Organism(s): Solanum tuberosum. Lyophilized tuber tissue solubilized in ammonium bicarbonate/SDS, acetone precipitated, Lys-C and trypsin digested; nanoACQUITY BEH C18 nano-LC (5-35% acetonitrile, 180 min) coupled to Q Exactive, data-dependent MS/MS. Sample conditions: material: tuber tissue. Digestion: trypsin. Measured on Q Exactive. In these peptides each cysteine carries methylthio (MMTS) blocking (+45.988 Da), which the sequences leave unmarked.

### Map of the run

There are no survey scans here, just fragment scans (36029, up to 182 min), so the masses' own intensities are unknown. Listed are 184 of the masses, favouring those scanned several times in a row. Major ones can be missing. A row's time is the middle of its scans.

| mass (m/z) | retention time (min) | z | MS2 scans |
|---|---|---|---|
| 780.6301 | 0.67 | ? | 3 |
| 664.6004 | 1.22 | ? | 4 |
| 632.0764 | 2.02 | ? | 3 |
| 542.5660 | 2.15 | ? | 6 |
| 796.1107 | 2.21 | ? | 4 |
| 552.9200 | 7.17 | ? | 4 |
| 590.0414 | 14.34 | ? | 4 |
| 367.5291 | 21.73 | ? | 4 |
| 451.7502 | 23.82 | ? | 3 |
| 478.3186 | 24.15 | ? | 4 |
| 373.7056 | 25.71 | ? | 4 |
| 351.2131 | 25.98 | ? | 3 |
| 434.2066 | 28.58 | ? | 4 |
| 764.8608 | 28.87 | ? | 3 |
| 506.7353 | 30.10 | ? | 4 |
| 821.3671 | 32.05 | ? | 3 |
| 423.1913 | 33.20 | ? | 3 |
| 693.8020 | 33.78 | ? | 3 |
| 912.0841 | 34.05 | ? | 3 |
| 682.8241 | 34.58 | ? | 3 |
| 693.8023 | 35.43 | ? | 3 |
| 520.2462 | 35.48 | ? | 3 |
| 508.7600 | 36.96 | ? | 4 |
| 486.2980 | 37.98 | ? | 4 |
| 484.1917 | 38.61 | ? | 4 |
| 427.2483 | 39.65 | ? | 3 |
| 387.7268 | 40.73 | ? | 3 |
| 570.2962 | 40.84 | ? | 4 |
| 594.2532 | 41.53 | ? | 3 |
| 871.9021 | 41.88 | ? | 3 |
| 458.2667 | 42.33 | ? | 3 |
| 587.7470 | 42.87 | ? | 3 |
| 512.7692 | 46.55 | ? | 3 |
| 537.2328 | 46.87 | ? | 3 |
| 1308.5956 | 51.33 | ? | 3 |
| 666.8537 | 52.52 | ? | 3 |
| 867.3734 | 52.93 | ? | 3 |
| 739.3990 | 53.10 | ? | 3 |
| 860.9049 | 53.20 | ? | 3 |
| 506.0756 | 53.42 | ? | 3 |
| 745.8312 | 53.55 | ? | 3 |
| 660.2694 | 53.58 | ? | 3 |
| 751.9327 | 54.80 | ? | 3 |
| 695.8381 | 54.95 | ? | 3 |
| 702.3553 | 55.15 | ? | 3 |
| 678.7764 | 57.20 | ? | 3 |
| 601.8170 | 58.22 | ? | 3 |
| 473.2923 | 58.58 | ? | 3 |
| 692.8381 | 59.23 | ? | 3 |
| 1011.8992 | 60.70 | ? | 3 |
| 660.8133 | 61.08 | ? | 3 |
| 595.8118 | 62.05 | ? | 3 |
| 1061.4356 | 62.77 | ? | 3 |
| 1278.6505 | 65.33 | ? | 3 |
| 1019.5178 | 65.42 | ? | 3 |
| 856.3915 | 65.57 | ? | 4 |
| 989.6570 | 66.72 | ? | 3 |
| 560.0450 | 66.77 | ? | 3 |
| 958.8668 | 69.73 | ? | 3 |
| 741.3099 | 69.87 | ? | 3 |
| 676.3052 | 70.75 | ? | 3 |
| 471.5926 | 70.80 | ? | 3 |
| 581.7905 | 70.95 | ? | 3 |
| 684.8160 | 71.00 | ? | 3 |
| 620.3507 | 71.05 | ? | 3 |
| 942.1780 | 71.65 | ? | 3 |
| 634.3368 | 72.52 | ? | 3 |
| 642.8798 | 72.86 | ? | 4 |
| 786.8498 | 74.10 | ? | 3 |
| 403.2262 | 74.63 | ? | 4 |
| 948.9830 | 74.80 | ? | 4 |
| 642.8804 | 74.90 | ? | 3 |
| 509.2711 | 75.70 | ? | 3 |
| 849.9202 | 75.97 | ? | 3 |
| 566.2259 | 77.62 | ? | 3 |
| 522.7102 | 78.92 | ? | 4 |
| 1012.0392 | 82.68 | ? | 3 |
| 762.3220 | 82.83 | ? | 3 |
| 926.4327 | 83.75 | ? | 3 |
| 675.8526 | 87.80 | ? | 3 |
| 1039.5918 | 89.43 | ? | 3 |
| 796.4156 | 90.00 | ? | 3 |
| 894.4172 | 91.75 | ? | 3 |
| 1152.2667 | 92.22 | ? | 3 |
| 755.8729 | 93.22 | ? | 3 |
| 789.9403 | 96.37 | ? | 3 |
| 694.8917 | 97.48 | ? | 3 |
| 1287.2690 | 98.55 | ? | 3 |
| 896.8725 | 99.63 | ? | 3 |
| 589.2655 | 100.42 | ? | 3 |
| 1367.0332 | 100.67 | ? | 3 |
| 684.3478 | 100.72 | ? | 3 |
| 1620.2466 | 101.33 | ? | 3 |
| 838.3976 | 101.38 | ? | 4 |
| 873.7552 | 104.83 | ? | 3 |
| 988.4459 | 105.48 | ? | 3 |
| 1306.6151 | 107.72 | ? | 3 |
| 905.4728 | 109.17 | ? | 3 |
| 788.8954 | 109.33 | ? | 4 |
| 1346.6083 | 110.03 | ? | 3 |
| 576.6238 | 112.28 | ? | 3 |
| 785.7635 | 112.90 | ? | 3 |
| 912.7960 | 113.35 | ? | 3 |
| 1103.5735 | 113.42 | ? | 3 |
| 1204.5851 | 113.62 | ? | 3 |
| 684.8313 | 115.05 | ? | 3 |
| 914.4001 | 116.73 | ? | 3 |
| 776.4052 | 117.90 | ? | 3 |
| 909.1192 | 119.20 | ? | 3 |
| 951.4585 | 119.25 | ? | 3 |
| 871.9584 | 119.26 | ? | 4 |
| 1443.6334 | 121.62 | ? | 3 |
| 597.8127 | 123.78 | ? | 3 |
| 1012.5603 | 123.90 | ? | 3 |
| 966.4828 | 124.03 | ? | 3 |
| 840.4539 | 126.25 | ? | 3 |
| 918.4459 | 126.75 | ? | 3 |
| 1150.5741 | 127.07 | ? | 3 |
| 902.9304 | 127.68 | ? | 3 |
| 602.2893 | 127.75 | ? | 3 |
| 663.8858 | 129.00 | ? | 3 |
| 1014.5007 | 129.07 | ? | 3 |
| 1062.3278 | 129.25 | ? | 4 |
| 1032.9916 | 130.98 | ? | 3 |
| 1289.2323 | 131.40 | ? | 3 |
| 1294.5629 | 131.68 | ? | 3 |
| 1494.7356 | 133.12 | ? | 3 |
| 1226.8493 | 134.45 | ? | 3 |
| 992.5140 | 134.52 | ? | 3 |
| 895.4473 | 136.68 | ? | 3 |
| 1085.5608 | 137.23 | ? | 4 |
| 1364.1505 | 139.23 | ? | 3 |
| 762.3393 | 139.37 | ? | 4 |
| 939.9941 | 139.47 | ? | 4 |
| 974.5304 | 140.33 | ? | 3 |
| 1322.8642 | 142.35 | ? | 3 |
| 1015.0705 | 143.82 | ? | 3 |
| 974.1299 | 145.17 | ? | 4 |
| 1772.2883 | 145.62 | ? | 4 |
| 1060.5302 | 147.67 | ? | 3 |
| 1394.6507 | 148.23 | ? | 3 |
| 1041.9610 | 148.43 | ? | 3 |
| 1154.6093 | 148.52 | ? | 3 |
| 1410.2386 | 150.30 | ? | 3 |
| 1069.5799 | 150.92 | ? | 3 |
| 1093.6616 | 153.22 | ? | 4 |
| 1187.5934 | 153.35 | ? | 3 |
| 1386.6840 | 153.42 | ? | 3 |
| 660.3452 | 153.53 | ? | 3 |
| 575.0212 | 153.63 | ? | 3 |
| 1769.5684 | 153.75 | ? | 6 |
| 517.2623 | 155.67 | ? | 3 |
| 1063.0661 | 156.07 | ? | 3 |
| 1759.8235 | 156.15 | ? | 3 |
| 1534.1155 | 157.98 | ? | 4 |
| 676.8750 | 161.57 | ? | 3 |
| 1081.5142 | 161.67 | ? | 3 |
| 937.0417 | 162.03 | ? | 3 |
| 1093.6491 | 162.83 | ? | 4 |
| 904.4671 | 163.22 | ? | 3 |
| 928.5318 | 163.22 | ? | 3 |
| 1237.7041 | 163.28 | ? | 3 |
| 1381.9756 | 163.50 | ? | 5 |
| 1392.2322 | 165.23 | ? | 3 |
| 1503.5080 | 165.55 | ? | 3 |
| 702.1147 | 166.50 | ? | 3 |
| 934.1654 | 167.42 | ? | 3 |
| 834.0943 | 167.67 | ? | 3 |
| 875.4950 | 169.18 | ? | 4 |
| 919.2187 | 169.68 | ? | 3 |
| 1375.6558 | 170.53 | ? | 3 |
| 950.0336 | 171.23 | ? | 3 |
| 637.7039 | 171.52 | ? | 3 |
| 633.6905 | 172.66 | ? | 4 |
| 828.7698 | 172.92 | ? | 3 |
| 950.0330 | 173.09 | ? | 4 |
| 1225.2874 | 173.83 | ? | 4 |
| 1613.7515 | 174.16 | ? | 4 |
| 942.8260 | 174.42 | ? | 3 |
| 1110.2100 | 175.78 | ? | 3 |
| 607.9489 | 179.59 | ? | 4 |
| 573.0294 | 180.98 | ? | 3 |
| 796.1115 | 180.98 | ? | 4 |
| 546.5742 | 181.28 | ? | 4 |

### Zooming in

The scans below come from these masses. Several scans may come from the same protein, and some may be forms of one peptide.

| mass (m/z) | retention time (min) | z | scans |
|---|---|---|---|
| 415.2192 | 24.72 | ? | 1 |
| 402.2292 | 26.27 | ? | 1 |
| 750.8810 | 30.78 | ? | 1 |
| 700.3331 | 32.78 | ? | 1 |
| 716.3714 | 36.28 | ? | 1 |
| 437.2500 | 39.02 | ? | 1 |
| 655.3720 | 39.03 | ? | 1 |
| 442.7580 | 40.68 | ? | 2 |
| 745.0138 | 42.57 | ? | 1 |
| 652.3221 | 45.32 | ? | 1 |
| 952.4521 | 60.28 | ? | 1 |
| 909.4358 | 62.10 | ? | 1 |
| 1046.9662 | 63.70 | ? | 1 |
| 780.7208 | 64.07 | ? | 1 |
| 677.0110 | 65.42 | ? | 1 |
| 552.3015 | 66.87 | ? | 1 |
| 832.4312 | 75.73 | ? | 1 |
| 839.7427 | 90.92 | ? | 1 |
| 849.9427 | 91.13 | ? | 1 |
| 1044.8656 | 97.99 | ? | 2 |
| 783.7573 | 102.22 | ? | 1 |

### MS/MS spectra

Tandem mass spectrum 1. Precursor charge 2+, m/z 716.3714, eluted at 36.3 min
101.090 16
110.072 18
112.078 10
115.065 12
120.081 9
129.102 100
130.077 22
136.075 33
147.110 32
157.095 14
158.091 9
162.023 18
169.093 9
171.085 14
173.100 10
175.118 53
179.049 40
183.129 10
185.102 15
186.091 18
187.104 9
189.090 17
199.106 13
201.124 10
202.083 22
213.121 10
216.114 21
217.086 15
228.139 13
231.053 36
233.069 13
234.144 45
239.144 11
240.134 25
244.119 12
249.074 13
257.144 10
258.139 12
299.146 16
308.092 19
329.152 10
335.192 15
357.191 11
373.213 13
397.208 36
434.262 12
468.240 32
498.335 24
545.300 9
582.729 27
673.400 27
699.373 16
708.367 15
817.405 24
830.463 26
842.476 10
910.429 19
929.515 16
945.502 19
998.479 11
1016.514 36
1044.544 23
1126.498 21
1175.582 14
Peak assignments: 129.102 (y1-H2O), 147.110 (y1), 234.144 (y2), 240.134 (b2-NH3), 335.192 (y3), 434.262 (y4), 830.463 (y8), 998.479 (b9), 1175.582 (y11)
Shortlist: {"KQDETPALDVTSK": "90%"}
From: GRIP and coiled-coil domain-containing protein (LOC102604558, M1BJX6)

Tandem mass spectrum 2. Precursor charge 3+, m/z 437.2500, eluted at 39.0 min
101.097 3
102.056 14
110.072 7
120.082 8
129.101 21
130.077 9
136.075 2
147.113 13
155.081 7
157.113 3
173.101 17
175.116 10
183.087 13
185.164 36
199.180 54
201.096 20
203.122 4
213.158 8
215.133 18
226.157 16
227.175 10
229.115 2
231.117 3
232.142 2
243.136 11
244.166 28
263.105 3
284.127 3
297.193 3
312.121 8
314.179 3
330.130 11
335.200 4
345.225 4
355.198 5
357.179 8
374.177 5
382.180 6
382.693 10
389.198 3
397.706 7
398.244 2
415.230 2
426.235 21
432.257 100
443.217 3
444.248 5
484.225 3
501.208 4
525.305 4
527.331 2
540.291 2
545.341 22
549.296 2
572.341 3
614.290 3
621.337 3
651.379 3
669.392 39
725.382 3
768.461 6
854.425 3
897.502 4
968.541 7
Peak assignments: 102.056 (imm. E), 129.101 (y1-H2O), 147.113 (y1), 185.164 (a2), 213.158 (b2), 226.157 (y2-H2O), 244.166 (y2), 297.193 (internal PKA), 312.121 (internal EAE-H2O), 330.130 (internal EAE), 335.200 (y6(2+)), 355.198 (y3-H2O), 426.235 (y4-H2O), 443.217 (internal LEAE), 444.248 (y4), 540.291 (y10-H2O(2+)), 549.296 (y10(2+)), 572.341 (y5), 651.379 (y6-H2O), 669.392 (y6), 768.461 (y7), 897.502 (y8), 968.541 (y9)
Shortlist: {"VLEAEVPKAEPK": "99%"}
From: GRIP and coiled-coil domain-containing protein (LOC102604558, M1BJX6)

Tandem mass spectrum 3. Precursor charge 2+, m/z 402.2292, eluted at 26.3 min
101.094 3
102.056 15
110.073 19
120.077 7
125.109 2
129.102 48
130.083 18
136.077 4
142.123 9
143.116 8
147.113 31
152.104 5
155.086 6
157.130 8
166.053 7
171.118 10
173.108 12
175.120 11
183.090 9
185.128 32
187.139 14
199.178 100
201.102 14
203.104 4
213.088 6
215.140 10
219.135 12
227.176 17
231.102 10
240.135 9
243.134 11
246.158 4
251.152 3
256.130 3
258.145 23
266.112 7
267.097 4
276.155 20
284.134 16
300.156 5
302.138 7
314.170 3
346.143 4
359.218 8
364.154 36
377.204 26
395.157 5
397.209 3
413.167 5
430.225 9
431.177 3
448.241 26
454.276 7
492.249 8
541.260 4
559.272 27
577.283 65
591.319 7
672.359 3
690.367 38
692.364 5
Peak assignments: 102.056 (imm. E), 129.102 (y1-H2O), 147.113 (y1), 199.178 (a2), 215.140 (internal LE-CO), 227.176 (b2), 243.134 (internal LE), 258.145 (y2-H2O), 276.155 (y2), 314.170 (internal LEA), 377.204 (y3), 431.177 (internal EATE), 448.241 (y4), 559.272 (y5-H2O), 577.283 (y5), 672.359 (y6-H2O), 690.367 (y6)
Shortlist: {"LLEATEK": "99%"}
From: GRIP and coiled-coil domain-containing protein (LOC102604558, M1BJX6)

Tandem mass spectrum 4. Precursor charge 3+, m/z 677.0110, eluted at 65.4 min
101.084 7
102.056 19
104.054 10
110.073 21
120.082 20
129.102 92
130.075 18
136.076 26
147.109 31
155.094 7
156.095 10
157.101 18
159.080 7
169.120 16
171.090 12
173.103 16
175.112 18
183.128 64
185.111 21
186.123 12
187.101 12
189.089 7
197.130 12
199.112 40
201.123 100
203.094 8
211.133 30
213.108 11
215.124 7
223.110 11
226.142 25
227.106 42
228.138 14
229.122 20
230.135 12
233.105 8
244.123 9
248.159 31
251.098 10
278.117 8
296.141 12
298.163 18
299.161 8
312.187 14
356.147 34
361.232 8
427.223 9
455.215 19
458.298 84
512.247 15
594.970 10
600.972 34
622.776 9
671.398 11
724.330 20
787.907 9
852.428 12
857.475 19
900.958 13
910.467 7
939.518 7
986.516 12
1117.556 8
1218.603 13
Peak assignments: 102.056 (a1), 104.054 (imm. M), 129.102 (y1-H2O), 201.123 (a2), 229.122 (b2), 248.159 (y2), 356.147 (internal PEE), 455.215 (b4), 458.298 (y4), 600.972 (y16(3+)), 787.907 (y14(2+)), 852.428 (y15(2+)), 857.475 (y8), 900.958 (y16(2+)), 986.516 (y9), 1117.556 (y10), 1218.603 (y11)
Shortlist: {"EVPEEVKTMEGENVPLTK": "99%"}
From: GRIP and coiled-coil domain-containing protein (LOC102604558, M1BJX6)

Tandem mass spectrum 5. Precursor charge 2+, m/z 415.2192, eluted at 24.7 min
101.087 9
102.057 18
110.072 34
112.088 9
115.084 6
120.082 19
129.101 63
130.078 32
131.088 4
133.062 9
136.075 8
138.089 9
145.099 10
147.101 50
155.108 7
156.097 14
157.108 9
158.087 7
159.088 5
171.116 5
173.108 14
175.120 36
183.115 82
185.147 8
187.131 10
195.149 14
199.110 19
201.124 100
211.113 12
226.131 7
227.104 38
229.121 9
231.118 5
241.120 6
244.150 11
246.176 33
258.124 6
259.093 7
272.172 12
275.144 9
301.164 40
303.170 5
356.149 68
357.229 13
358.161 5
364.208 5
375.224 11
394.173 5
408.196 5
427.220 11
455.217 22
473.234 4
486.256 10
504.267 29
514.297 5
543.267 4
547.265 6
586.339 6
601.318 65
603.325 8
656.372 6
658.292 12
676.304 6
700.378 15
Compared with scan 4, the neutral mass is about 1199.59 Da lighter. Recurring here: scan 4's b2 and b4. Moved by the same mass, divided by the ion's charge: scan 4's y16(2+) to 301.164 (y5(2+) here).
Peak assignments: 102.057 (a1), 129.101 (y1-H2O), 201.124 (a2), 229.121 (b2), 301.164 (y5(2+)), 356.149 (internal PEE), 358.161 (internal EEV), 375.224 (y3), 427.220 (a4), 455.217 (b4), 486.256 (y4-H2O), 504.267 (y4), 601.318 (y5), 700.378 (y6)
Shortlist: {"EVPEEVK": "50%", "another sequence or form": "50%"}
From: GRIP and coiled-coil domain-containing protein (LOC102604558, M1BJX6), if the peptide is right

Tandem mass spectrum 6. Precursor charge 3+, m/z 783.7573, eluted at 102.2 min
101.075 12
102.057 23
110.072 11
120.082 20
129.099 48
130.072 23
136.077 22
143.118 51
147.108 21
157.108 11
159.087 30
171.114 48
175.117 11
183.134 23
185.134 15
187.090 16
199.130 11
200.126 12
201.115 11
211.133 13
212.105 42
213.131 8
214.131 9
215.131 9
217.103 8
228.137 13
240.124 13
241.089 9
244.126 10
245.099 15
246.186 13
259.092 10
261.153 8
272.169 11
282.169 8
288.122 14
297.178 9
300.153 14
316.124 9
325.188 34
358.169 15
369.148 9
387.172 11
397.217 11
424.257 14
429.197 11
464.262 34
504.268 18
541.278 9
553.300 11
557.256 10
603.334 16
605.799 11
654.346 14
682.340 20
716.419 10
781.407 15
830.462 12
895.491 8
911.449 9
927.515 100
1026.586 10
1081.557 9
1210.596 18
Peak assignments: 143.118 (a2), 171.114 (b2), 244.126 (y4-NH3(2+)), 300.153 (b3), 325.188 (internal PNI), 424.257 (internal LVPN), 429.197 (b4), 464.262 (y8(2+)), 504.268 (y4), 541.278 (b10(2+)), 553.300 (internal PNIVE), 557.256 (b5), 603.334 (y5), 605.799 (b11(2+)), 682.340 (internal PNIVEE), 716.419 (y6), 830.462 (y7), 895.491 (b8), 927.515 (y8), 1026.586 (y9), 1081.557 (b10), 1210.596 (b11)
Shortlist: {"AVEEQKPIADELVPNIVEEVK": "99%"}
From: GRIP and coiled-coil domain-containing protein (LOC102604558, M1BJX6)

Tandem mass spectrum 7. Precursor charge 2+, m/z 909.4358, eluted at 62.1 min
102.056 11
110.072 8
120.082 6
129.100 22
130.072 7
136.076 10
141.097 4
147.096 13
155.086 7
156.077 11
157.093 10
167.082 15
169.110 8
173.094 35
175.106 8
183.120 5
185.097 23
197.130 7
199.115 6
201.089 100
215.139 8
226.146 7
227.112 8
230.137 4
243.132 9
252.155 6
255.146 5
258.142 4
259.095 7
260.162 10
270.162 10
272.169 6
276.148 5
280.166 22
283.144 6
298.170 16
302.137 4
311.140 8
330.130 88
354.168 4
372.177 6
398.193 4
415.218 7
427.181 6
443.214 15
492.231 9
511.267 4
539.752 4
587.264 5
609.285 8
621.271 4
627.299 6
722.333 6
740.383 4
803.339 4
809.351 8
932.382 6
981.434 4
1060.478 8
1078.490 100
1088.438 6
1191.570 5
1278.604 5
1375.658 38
Peak assignments: 102.056 (imm. E), 173.094 (a2), 201.089 (b2), 215.139 (internal EL-CO), 243.132 (internal EL), 258.142 (y2-H2O), 259.095 (internal EE), 302.137 (a3), 330.130 (b3), 354.168 (internal EEL-H2O), 372.177 (internal EEL), 415.218 (a4), 443.214 (b4), 492.231 (y4), 539.752 (y10(2+)), 587.264 (internal PATSTE), 609.285 (b6-H2O), 621.271 (y5), 627.299 (b6), 740.383 (b7), 809.351 (y7), 981.434 (y9), 1060.478 (y10-H2O), 1078.490 (y10), 1191.570 (y11), 1278.604 (y12), 1375.658 (y13)
Shortlist: {"AEELPSIPATSTESEEK": "99%"}
From: GRIP and coiled-coil domain-containing protein (LOC102604558, M1BJX6)

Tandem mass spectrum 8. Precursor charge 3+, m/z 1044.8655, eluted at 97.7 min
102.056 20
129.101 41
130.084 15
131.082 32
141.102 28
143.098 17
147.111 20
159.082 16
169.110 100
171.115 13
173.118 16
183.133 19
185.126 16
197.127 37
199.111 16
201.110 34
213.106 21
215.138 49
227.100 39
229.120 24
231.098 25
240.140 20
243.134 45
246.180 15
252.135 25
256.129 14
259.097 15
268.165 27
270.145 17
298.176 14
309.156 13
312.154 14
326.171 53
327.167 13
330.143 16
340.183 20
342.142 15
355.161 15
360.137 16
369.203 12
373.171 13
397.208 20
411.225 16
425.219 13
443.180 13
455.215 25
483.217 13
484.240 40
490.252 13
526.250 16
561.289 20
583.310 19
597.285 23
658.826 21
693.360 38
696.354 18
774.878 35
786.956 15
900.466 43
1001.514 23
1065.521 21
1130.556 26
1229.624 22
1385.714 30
Peak assignments: 102.056 (imm. E), 129.101 (y1-H2O), 130.084 (y1-NH3), 147.111 (y1), 215.138 (a2), 243.134 (b2), 252.135 (internal PAT-H2O), 270.145 (internal PAT), 326.171 (internal EPV), 340.183 (b3), 355.161 (internal PEQ), 373.171 (y3-H2O), 411.225 (internal PIEA), 455.215 (internal EPVE), 483.217 (internal PEQQ), 484.240 (internal EEKP), 490.252 (y4), 561.289 (y5), 583.310 (internal PVEEK), 900.466 (y8), 1001.514 (y9), 1130.556 (y10), 1229.624 (y11)
Shortlist: {"IEPVEEKPEQQPATVDIVETPIEAVEDK": "90%"}
From: GRIP and coiled-coil domain-containing protein (LOC102604558, M1BJX6)

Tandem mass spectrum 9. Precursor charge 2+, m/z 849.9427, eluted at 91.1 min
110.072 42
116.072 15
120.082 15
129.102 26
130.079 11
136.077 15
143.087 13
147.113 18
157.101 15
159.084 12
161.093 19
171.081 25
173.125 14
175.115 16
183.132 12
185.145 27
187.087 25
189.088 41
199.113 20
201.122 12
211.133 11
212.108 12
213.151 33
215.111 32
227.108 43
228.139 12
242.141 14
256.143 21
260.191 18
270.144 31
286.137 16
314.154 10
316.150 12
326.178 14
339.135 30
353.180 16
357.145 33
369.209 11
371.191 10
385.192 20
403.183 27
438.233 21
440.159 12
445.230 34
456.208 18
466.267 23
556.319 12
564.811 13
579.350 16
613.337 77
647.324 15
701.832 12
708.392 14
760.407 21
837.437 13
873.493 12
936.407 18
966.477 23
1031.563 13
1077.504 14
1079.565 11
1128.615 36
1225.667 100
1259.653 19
Peak assignments: 129.102 (y1-H2O), 147.113 (y1), 161.093 (a2), 189.088 (b2), 270.144 (b3-H2O), 286.137 (internal VDA), 316.150 (internal TVD), 353.180 (internal APPS), 403.183 (b4), 456.208 (b5-H2O), 466.267 (internal PPSAI), 564.811 (y10(2+)), 579.350 (internal PPSAII), 613.337 (y11(2+)), 647.324 (y5), 760.407 (y6), 873.493 (y7), 1031.563 (y9), 1128.615 (y10), 1225.667 (y11)
Shortlist: {"STVDAPPSAIIEEELK": "99%"}
From: GRIP and coiled-coil domain-containing protein (LOC102604558, M1BJX6)

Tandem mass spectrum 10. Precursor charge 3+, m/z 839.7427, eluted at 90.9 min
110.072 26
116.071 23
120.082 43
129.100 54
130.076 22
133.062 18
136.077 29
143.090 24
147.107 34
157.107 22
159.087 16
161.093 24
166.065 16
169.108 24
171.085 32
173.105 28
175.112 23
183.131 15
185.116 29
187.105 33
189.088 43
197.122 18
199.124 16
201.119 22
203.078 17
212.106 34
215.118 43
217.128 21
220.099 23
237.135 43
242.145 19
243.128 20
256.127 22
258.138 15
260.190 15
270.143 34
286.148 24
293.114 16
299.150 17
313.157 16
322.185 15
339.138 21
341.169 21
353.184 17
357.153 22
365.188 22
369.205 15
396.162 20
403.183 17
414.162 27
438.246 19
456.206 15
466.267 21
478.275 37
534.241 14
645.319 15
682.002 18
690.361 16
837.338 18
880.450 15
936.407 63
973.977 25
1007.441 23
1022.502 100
Compared with scan 9, this peptide measures about 818.34 Da heavier. Shared peaks include scan 9's b2 and b4. Shifted by that mass, divided by the ion's charge: scan 9's y10(2+) to 973.977 (y17(2+) here), y11(2+) to 1022.502 (y18(2+) here).
Peak assignments: 161.093 (a2), 189.088 (b2), 270.143 (b3-H2O), 403.183 (b4), 456.206 (b5-H2O), 534.241 (y4), 973.977 (y17(2+)), 1022.502 (y18(2+))
Shortlist: {"STVDAPPSAIIEEELKSTDEEEK": "90%"}
From: GRIP and coiled-coil domain-containing protein (LOC102604558, M1BJX6)

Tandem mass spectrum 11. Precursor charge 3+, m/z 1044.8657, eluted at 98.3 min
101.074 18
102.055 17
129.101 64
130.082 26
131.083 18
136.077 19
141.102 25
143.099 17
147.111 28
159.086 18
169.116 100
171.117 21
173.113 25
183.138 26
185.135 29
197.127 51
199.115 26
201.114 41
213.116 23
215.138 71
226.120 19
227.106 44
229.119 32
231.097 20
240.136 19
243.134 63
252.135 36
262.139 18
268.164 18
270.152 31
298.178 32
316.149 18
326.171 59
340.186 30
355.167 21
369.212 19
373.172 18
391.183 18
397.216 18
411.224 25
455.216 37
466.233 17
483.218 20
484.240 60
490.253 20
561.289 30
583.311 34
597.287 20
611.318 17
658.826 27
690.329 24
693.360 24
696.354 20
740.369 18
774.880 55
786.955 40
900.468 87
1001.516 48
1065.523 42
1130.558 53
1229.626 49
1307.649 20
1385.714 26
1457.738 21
Same precursor as scan 8. The peaks in common include scan 8's b3, y1, y4, y5, y8, y9, y10 and y11.
Peak assignments: 102.055 (imm. E), 129.101 (y1-H2O), 147.111 (y1), 215.138 (a2), 243.134 (b2), 262.139 (y2), 316.149 (internal TVD), 326.171 (internal EPV), 340.186 (b3), 369.212 (internal PATV), 373.172 (y3-H2O), 391.183 (y3), 411.224 (internal PIEA), 455.216 (internal EPVE), 483.218 (internal PEQQ), 484.240 (internal EEKP), 490.253 (y4), 561.289 (y5), 583.311 (internal PVEEK), 690.329 (y6), 900.468 (y8), 1001.516 (y9), 1130.558 (y10), 1229.626 (y11), 1307.649 (b11), 1457.738 (y13)
Shortlist: {"IEPVEEKPEQQPATVDIVETPIEAVEDK": "99%"}
From: GRIP and coiled-coil domain-containing protein (LOC102604558, M1BJX6)

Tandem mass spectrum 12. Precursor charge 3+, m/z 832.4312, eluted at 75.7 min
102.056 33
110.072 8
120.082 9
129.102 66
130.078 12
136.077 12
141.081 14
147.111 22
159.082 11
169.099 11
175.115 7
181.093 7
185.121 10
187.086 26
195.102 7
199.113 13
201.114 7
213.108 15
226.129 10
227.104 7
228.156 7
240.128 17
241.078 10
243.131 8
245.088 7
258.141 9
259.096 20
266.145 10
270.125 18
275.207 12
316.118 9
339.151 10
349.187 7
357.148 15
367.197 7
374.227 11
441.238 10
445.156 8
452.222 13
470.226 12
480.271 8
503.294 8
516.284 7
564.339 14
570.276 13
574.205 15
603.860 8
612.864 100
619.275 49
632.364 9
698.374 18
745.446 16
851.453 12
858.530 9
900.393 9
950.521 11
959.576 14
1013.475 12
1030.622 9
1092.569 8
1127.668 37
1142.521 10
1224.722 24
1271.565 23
Peak assignments: 102.056 (imm. E), 129.102 (y1-H2O), 147.111 (y1), 275.207 (y2), 316.118 (b3), 367.197 (internal PPAT), 441.238 (internal PTIE), 445.156 (b4), 564.339 (y10(2+)), 570.276 (internal PTIEE), 574.205 (b5), 603.860 (y11-H2O(2+)), 612.864 (y11(2+)), 632.364 (y5), 745.446 (y6), 858.530 (y7), 900.393 (b8), 959.576 (y8), 1013.475 (b9), 1030.622 (y9), 1127.668 (y10), 1142.521 (b10), 1224.722 (y11), 1271.565 (b11)
Shortlist: {"ADEEEKPTIEEPPATIIEEVKK": "99%"}
From: GRIP and coiled-coil domain-containing protein (LOC102604558, M1BJX6)

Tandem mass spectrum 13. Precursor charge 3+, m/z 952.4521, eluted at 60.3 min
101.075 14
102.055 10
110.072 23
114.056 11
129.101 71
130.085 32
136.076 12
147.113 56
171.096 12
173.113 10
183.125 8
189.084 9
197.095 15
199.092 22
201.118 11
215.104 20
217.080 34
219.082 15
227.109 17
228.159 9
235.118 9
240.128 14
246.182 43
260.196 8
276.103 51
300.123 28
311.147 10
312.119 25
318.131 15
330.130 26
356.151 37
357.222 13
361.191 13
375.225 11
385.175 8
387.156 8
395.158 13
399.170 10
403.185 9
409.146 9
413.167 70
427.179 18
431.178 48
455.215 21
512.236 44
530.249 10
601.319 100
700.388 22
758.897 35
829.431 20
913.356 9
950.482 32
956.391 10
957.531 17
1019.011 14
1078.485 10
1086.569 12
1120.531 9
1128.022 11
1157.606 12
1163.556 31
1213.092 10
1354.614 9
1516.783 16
Peak assignments: 102.055 (imm. E), 110.072 (imm. H), 114.056 (b1), 129.101 (y1-H2O), 130.085 (y1-NH3), 147.113 (y1), 197.095 (b2-H2O), 215.104 (b2), 217.080 (internal TD), 235.118 (internal HP), 246.182 (y2), 312.119 (b3-H2O), 318.131 (internal TDT), 330.130 (b3), 375.225 (y3), 403.185 (a4), 413.167 (b4-H2O), 431.178 (b4), 455.215 (internal EVPE), 512.236 (b5-H2O), 530.249 (b5), 601.319 (y5), 700.388 (y6), 829.431 (y7), 950.482 (y17(2+)), 956.391 (b9), 957.531 (y8), 1019.011 (y18(2+)), 1078.485 (b20(2+)), 1086.569 (y9), 1128.022 (b21(2+)), 1157.606 (y10), 1163.556 (y21(2+)), 1213.092 (y22(2+)), 1354.614 (b13)
Shortlist: {"[Acetyl]-ATDTVSSDHPTTVSEQAEKEVPEEVK": "99%"}
From: GRIP and coiled-coil domain-containing protein (LOC102604558, M1BJX6)

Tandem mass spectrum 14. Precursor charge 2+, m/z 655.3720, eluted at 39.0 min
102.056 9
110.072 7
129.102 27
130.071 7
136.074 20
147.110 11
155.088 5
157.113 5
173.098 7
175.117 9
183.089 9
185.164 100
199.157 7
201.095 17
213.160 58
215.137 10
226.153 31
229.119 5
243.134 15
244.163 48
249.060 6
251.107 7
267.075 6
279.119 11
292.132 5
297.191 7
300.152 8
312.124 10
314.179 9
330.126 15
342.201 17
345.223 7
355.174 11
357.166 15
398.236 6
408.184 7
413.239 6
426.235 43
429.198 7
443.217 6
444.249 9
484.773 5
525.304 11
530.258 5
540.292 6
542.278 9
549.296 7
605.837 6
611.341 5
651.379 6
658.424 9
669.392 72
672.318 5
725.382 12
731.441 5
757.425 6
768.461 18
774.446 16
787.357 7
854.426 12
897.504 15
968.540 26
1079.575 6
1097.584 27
Same neutral mass as scan 2, in a different charge state and at about the same time. Recurring here: that scan's y1, y2, y4, y6, y7, y8, y9 and y10(2+).
Peak assignments: 102.056 (imm. E), 129.102 (y1-H2O), 147.110 (y1), 185.164 (a2), 213.160 (b2), 215.137 (internal LE-CO), 226.153 (y2-H2O), 229.119 (internal EV), 243.134 (internal LE), 244.163 (y2), 297.191 (internal PKA), 342.201 (b3), 413.239 (b4), 426.235 (y4-H2O), 429.198 (internal EAEV), 443.217 (internal LEAE), 444.249 (y4), 484.773 (y9(2+)), 540.292 (y10-H2O(2+)), 542.278 (b5), 549.296 (y10(2+)), 605.837 (y11(2+)), 651.379 (y6-H2O), 669.392 (y6), 768.461 (y7), 897.504 (y8), 968.540 (y9), 1079.575 (y10-H2O), 1097.584 (y10)
Shortlist: {"VLEAEVPKAEPK": "99%"}
From: GRIP and coiled-coil domain-containing protein (LOC102604558, M1BJX6)

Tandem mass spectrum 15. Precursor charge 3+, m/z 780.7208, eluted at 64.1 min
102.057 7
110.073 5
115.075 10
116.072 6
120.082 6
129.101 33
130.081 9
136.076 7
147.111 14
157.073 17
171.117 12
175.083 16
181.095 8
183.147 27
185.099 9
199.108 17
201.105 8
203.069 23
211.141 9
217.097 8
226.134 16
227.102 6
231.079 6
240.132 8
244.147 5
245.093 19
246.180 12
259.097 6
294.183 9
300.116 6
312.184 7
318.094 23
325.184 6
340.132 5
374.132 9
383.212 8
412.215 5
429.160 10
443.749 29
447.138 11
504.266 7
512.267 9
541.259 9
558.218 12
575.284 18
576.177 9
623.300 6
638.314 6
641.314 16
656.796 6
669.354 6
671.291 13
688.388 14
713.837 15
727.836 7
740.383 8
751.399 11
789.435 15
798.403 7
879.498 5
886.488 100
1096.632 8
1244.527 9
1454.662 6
Peak assignments: 129.101 (y1-H2O), 147.111 (y1), 203.069 (b2), 246.180 (y2), 318.094 (b3), 443.749 (y8(2+)), 447.138 (b4), 504.266 (y4), 541.259 (internal PKADE), 576.177 (b5), 638.314 (internal PKADEP), 641.314 (internal PTIAEE), 671.291 (b12(2+)), 688.388 (y6), 727.836 (b13(2+)), 789.435 (y7), 886.488 (y8), 1096.632 (y10), 1244.527 (b11), 1454.662 (b13)
Shortlist: {"SDDEEKPKADEPIPTIAEEVK": "99%"}
From: GRIP and coiled-coil domain-containing protein (LOC102604558, M1BJX6)

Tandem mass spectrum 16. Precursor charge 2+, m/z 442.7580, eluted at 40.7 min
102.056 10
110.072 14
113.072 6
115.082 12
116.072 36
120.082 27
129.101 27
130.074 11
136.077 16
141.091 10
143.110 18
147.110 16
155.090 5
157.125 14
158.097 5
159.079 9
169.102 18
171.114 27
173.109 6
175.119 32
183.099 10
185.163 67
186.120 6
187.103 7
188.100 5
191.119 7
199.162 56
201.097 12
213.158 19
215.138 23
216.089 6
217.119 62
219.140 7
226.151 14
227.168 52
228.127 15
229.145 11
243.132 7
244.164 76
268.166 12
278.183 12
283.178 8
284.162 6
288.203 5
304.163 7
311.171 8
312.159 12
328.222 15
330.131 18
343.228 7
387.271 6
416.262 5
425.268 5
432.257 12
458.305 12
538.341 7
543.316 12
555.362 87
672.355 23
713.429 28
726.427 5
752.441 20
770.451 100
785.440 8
Against scan 2, this peptide measures about 425.23 Da lighter. Shared peaks include scan 2's b2 and y2. Shifted by that mass: scan 2's y7 to 343.228 (y3 here), y9 to 543.316 (y5 here).
Peak assignments: 129.101 (y1-H2O), 185.163 (a2), 213.158 (b2), 228.127 (y4-NH3(2+)), 244.164 (y2), 343.228 (y3), 543.316 (y5), 672.355 (y6), 785.440 (y7)
Shortlist: {"VLEAEVPK": "80%", "another sequence or form": "20%"}
From: GRIP and coiled-coil domain-containing protein (LOC102604558, M1BJX6), if the peptide is right

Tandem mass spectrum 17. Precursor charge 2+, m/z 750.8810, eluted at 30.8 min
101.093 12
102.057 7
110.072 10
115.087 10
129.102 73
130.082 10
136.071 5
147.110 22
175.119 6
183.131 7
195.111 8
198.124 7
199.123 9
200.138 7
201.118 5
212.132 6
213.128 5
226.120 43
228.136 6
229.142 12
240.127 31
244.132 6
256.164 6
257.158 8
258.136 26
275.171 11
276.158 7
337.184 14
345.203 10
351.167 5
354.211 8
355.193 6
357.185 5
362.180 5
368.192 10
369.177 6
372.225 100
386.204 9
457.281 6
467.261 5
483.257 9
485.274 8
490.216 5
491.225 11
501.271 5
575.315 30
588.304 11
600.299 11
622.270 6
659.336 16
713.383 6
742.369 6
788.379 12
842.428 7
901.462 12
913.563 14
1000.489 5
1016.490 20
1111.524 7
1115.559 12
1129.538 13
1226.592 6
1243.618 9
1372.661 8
Peak assignments: 129.102 (y1-H2O), 198.124 (internal PQ-CO), 200.138 (internal QV-CO), 226.120 (internal PQ), 228.136 (internal QV), 275.171 (y2), 368.192 (b3-H2O), 369.177 (b3-NH3), 372.225 (y3), 386.204 (b3), 467.261 (b4-H2O), 483.257 (y4-H2O), 485.274 (b4), 501.271 (y4), 588.304 (y5), 600.299 (b5), 659.336 (y6), 713.383 (b6), 742.369 (precursor-NH3(2+)), 788.379 (y7), 842.428 (b7), 901.462 (y8), 1000.489 (b9), 1016.490 (y9), 1111.524 (b10-H2O), 1115.559 (y10), 1129.538 (b10), 1226.592 (b11), 1243.618 (y11), 1372.661 (y12)
Shortlist: {"KEQVDLEASEPQK": "99%"}
From: GRIP and coiled-coil domain-containing protein (LOC102604558, M1BJX6)

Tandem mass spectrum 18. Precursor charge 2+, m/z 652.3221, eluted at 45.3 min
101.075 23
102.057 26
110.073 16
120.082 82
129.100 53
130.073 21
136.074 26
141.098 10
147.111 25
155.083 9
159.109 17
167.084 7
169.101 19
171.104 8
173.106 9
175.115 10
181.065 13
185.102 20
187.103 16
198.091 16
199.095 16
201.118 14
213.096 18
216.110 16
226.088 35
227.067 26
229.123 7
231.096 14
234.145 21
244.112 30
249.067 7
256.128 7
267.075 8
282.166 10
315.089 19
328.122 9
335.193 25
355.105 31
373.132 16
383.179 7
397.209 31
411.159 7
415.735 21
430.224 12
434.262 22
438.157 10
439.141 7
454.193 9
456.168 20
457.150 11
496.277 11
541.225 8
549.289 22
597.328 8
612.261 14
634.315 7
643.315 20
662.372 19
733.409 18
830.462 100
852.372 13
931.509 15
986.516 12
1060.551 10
Relative to scan 1, the neutral mass is about 128.10 Da lighter. Shared peaks include scan 1's y1, y2, y3, y4 and y8.
Peak assignments: 147.111 (y1), 227.067 (b2-NH3), 234.145 (y2), 335.193 (y3), 373.132 (b3), 397.209 (internal PALD), 415.735 (y8(2+)), 434.262 (y4), 456.168 (b4-H2O), 496.277 (internal PALDV), 549.289 (y5), 597.328 (internal PALDVT), 643.315 (precursor-H2O(2+)), 662.372 (y6), 733.409 (y7), 830.462 (y8), 852.372 (b8-H2O), 931.509 (y9), 1060.551 (y10)
Shortlist: {"QDETPALDVTSK": "99%"}
From: GRIP and coiled-coil domain-containing protein (LOC102604558, M1BJX6)

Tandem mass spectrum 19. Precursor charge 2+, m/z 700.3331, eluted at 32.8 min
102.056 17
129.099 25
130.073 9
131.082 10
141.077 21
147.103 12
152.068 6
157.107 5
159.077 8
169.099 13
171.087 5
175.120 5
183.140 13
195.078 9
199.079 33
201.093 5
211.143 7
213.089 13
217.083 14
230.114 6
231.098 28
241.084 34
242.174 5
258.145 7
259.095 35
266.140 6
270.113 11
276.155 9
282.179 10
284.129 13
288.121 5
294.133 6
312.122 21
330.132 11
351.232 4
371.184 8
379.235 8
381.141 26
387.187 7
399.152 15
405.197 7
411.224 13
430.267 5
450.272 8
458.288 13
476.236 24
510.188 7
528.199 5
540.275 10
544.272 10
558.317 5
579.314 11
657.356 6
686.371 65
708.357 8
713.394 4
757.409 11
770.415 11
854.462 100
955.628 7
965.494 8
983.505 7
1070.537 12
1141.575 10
Peak assignments: 102.056 (a1), 131.082 (internal AS-CO), 159.077 (internal AS), 169.099 (internal PA), 211.143 (internal PI), 217.083 (internal SE), 231.098 (a2), 241.084 (b2-H2O), 258.145 (y2-H2O), 259.095 (b2), 276.155 (y2), 282.179 (internal API), 288.121 (internal EAS), 312.122 (b3-H2O), 330.132 (b3), 379.235 (internal PAPI), 387.187 (y3-H2O), 399.152 (b4-H2O), 405.197 (y3), 411.224 (internal PIAE), 450.272 (internal PAPIA), 476.236 (y4), 528.199 (b5-H2O), 579.314 (internal PAPIAE), 686.371 (y6), 757.409 (y7), 854.462 (y8), 965.494 (y9-H2O), 983.505 (y9), 1070.537 (y10), 1141.575 (y11)
Shortlist: {"EEASEPAPIAEEK": "99%"}
From: GRIP and coiled-coil domain-containing protein (LOC102604558, M1BJX6)

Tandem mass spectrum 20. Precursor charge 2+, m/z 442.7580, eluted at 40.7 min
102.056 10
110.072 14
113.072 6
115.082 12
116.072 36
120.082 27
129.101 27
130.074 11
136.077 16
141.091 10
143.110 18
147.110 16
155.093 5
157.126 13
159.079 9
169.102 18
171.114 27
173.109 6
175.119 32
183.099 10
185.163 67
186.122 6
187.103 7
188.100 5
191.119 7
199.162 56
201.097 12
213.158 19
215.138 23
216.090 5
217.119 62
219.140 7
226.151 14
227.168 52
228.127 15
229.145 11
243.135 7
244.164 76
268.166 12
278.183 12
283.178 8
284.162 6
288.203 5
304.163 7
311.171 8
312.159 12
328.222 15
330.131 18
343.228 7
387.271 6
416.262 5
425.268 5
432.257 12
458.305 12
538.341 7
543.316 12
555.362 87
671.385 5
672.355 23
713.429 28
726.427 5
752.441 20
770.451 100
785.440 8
Against scan 2, this peptide measures about 425.23 Da lighter. Recurring here: scan 2's b2 and y2. Shifted by that mass: that scan's y7 to 343.228 (y3 here), y9 to 543.316 (y5 here).
Peak assignments: 129.101 (y1-H2O), 185.163 (a2), 213.158 (b2), 228.127 (y4-NH3(2+)), 244.164 (y2), 343.228 (y3), 543.316 (y5), 672.355 (y6), 785.440 (y7)
Shortlist: {"VLEAEVPK": "80%", "another sequence or form": "20%"}
From: GRIP and coiled-coil domain-containing protein (LOC102604558, M1BJX6), if the peptide is right

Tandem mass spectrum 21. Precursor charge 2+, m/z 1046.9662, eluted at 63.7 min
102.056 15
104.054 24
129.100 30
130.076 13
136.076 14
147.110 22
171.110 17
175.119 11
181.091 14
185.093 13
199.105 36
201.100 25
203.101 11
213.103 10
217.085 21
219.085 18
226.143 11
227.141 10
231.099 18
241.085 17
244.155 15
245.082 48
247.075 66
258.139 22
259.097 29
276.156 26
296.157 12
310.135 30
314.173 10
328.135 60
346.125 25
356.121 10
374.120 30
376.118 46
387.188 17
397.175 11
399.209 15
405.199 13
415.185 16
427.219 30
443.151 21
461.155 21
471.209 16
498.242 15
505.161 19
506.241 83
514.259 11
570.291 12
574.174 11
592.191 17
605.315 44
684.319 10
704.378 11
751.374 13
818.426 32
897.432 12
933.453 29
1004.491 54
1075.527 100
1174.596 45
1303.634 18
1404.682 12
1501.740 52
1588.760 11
Peak assignments: 102.056 (imm. E), 104.054 (imm. M), 185.093 (internal SP), 203.101 (internal TE-CO), 231.099 (internal TE), 247.075 (b2), 276.156 (y2), 346.125 (internal EES), 374.120 (internal DEE), 376.118 (b3), 387.188 (y3-H2O), 405.199 (y3), 415.185 (internal ESPT), 427.219 (internal PTEV), 461.155 (internal DEES), 505.161 (b4), 506.241 (y4), 592.191 (b5), 605.315 (y5), 704.378 (y6), 751.374 (y14(2+)), 818.426 (y7), 933.453 (y8), 1004.491 (y9), 1075.527 (y10), 1174.596 (y11), 1303.634 (y12), 1404.682 (y13), 1501.740 (y14), 1588.760 (y15)
Shortlist: {"MDEESPTEVAADNVVTEEK": "99%"}
From: GRIP and coiled-coil domain-containing protein (LOC102604558, M1BJX6)

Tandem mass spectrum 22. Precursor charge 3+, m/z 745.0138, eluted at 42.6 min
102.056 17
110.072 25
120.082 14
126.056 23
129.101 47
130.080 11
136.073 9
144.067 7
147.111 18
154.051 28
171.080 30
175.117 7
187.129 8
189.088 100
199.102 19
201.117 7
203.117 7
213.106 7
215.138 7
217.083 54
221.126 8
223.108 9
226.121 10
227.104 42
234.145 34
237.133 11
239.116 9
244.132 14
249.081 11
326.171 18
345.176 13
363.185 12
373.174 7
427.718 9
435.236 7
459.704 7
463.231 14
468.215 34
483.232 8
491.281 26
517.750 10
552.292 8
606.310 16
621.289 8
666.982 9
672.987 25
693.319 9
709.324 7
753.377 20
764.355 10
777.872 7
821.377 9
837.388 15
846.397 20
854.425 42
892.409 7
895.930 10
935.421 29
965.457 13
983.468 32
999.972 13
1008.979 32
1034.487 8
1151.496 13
Peak assignments: 102.056 (imm. E), 110.072 (imm. H), 120.082 (imm. F), 129.101 (y1-H2O), 147.111 (y1), 189.088 (a2), 217.083 (b2), 227.104 (internal EP), 234.145 (y2), 237.133 (internal VH), 239.116 (internal HT), 244.132 (internal DK), 326.171 (internal PEV), 345.176 (y3-H2O), 363.185 (y3), 373.174 (internal DKE), 427.718 (y7(2+)), 463.231 (internal PEVH), 483.232 (y8-H2O(2+)), 491.281 (y4), 606.310 (y5), 672.987 (y18(3+)), 693.319 (internal PEVHTE), 753.377 (y6), 777.872 (y14(2+)), 846.397 (y15(2+)), 854.425 (y7), 895.930 (y16(2+)), 965.457 (y8-H2O), 983.468 (y8), 999.972 (y18-H2O(2+)), 1008.979 (y18(2+)), 1151.496 (b11)
Shortlist: {"SEPEVHTEAGNVETFDKESK": "99%"}
From: GRIP and coiled-coil domain-containing protein (LOC102604558, M1BJX6)

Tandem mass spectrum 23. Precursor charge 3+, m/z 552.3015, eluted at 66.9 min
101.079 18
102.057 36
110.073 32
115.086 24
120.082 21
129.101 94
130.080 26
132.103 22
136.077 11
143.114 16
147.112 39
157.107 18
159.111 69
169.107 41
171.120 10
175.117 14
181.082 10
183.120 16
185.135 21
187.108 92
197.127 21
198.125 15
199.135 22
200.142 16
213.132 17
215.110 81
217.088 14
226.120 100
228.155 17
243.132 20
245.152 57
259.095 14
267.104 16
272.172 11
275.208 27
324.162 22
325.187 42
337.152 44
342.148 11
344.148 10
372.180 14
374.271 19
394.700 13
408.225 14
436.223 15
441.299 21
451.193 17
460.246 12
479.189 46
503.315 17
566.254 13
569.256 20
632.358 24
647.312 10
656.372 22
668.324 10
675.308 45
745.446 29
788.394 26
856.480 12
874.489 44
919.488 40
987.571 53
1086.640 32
Peak assignments: 129.101 (y1-H2O), 147.112 (y1), 187.108 (a2), 275.208 (y2), 325.187 (internal PQV), 344.148 (b3), 374.271 (y3), 503.315 (y4), 569.256 (b5), 632.358 (y5), 656.372 (y11(2+)), 668.324 (b6), 745.446 (y6), 856.480 (y7-H2O), 874.489 (y7), 987.571 (y8), 1086.640 (y9)
Shortlist: {"VDEPQVLEIEEVKK": "99%"}
From: GRIP and coiled-coil domain-containing protein (LOC102604558, M1BJX6)

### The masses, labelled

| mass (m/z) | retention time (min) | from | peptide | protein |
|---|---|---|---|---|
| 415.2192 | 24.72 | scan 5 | EVPEEVK (uncertain) | GRIP and coiled-coil domain-containing protein (M1BJX6), if the peptide is right |
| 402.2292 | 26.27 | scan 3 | LLEATEK | GRIP and coiled-coil domain-containing protein (M1BJX6) |
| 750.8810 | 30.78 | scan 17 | KEQVDLEASEPQK | GRIP and coiled-coil domain-containing protein (M1BJX6) |
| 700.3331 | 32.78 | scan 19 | EEASEPAPIAEEK | GRIP and coiled-coil domain-containing protein (M1BJX6) |
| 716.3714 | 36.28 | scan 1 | KQDETPALDVTSK | GRIP and coiled-coil domain-containing protein (M1BJX6) |
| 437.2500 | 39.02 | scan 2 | VLEAEVPKAEPK | GRIP and coiled-coil domain-containing protein (M1BJX6) |
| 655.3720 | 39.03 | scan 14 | VLEAEVPKAEPK | GRIP and coiled-coil domain-containing protein (M1BJX6) |
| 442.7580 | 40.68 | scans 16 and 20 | VLEAEVPK (uncertain) | GRIP and coiled-coil domain-containing protein (M1BJX6), if the peptide is right |
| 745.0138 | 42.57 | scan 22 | SEPEVHTEAGNVETFDKESK | GRIP and coiled-coil domain-containing protein (M1BJX6) |
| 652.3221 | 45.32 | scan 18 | QDETPALDVTSK | GRIP and coiled-coil domain-containing protein (M1BJX6) |
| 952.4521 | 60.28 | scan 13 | [Acetyl]-ATDTVSSDHPTTVSEQAEKEVPEEVK | GRIP and coiled-coil domain-containing protein (M1BJX6) |
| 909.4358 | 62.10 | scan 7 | AEELPSIPATSTESEEK | GRIP and coiled-coil domain-containing protein (M1BJX6) |
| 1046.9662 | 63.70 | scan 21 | MDEESPTEVAADNVVTEEK | GRIP and coiled-coil domain-containing protein (M1BJX6) |
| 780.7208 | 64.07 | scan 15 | SDDEEKPKADEPIPTIAEEVK | GRIP and coiled-coil domain-containing protein (M1BJX6) |
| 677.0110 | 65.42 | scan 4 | EVPEEVKTMEGENVPLTK | GRIP and coiled-coil domain-containing protein (M1BJX6) |
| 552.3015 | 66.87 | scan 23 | VDEPQVLEIEEVKK | GRIP and coiled-coil domain-containing protein (M1BJX6) |
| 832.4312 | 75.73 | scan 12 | ADEEEKPTIEEPPATIIEEVKK | GRIP and coiled-coil domain-containing protein (M1BJX6) |
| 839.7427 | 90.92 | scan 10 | STVDAPPSAIIEEELKSTDEEEK | GRIP and coiled-coil domain-containing protein (M1BJX6) |
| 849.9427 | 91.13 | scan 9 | STVDAPPSAIIEEELK | GRIP and coiled-coil domain-containing protein (M1BJX6) |
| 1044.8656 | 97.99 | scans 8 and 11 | IEPVEEKPEQQPATVDIVETPIEAVEDK | GRIP and coiled-coil domain-containing protein (M1BJX6) |
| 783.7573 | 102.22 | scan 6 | AVEEQKPIADELVPNIVEEVK | GRIP and coiled-coil domain-containing protein (M1BJX6) |

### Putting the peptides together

- Scans 1, 2, 3, 4, 6, 7, 8, 9, 10, 11, 12, 13, 14, 15, 17, 18, 19, 21, 22 and 23: 18 peptides of GRIP and coiled-coil domain-containing protein (LOC102604558, M1BJX6). These scans cover residues 2-38, 120-142, 145-179, 203-223, 288-309, 350-366, 382-394, 422-514 and 564-582 of its 781 residues. Scans 5, 16 and 20 may belong here too.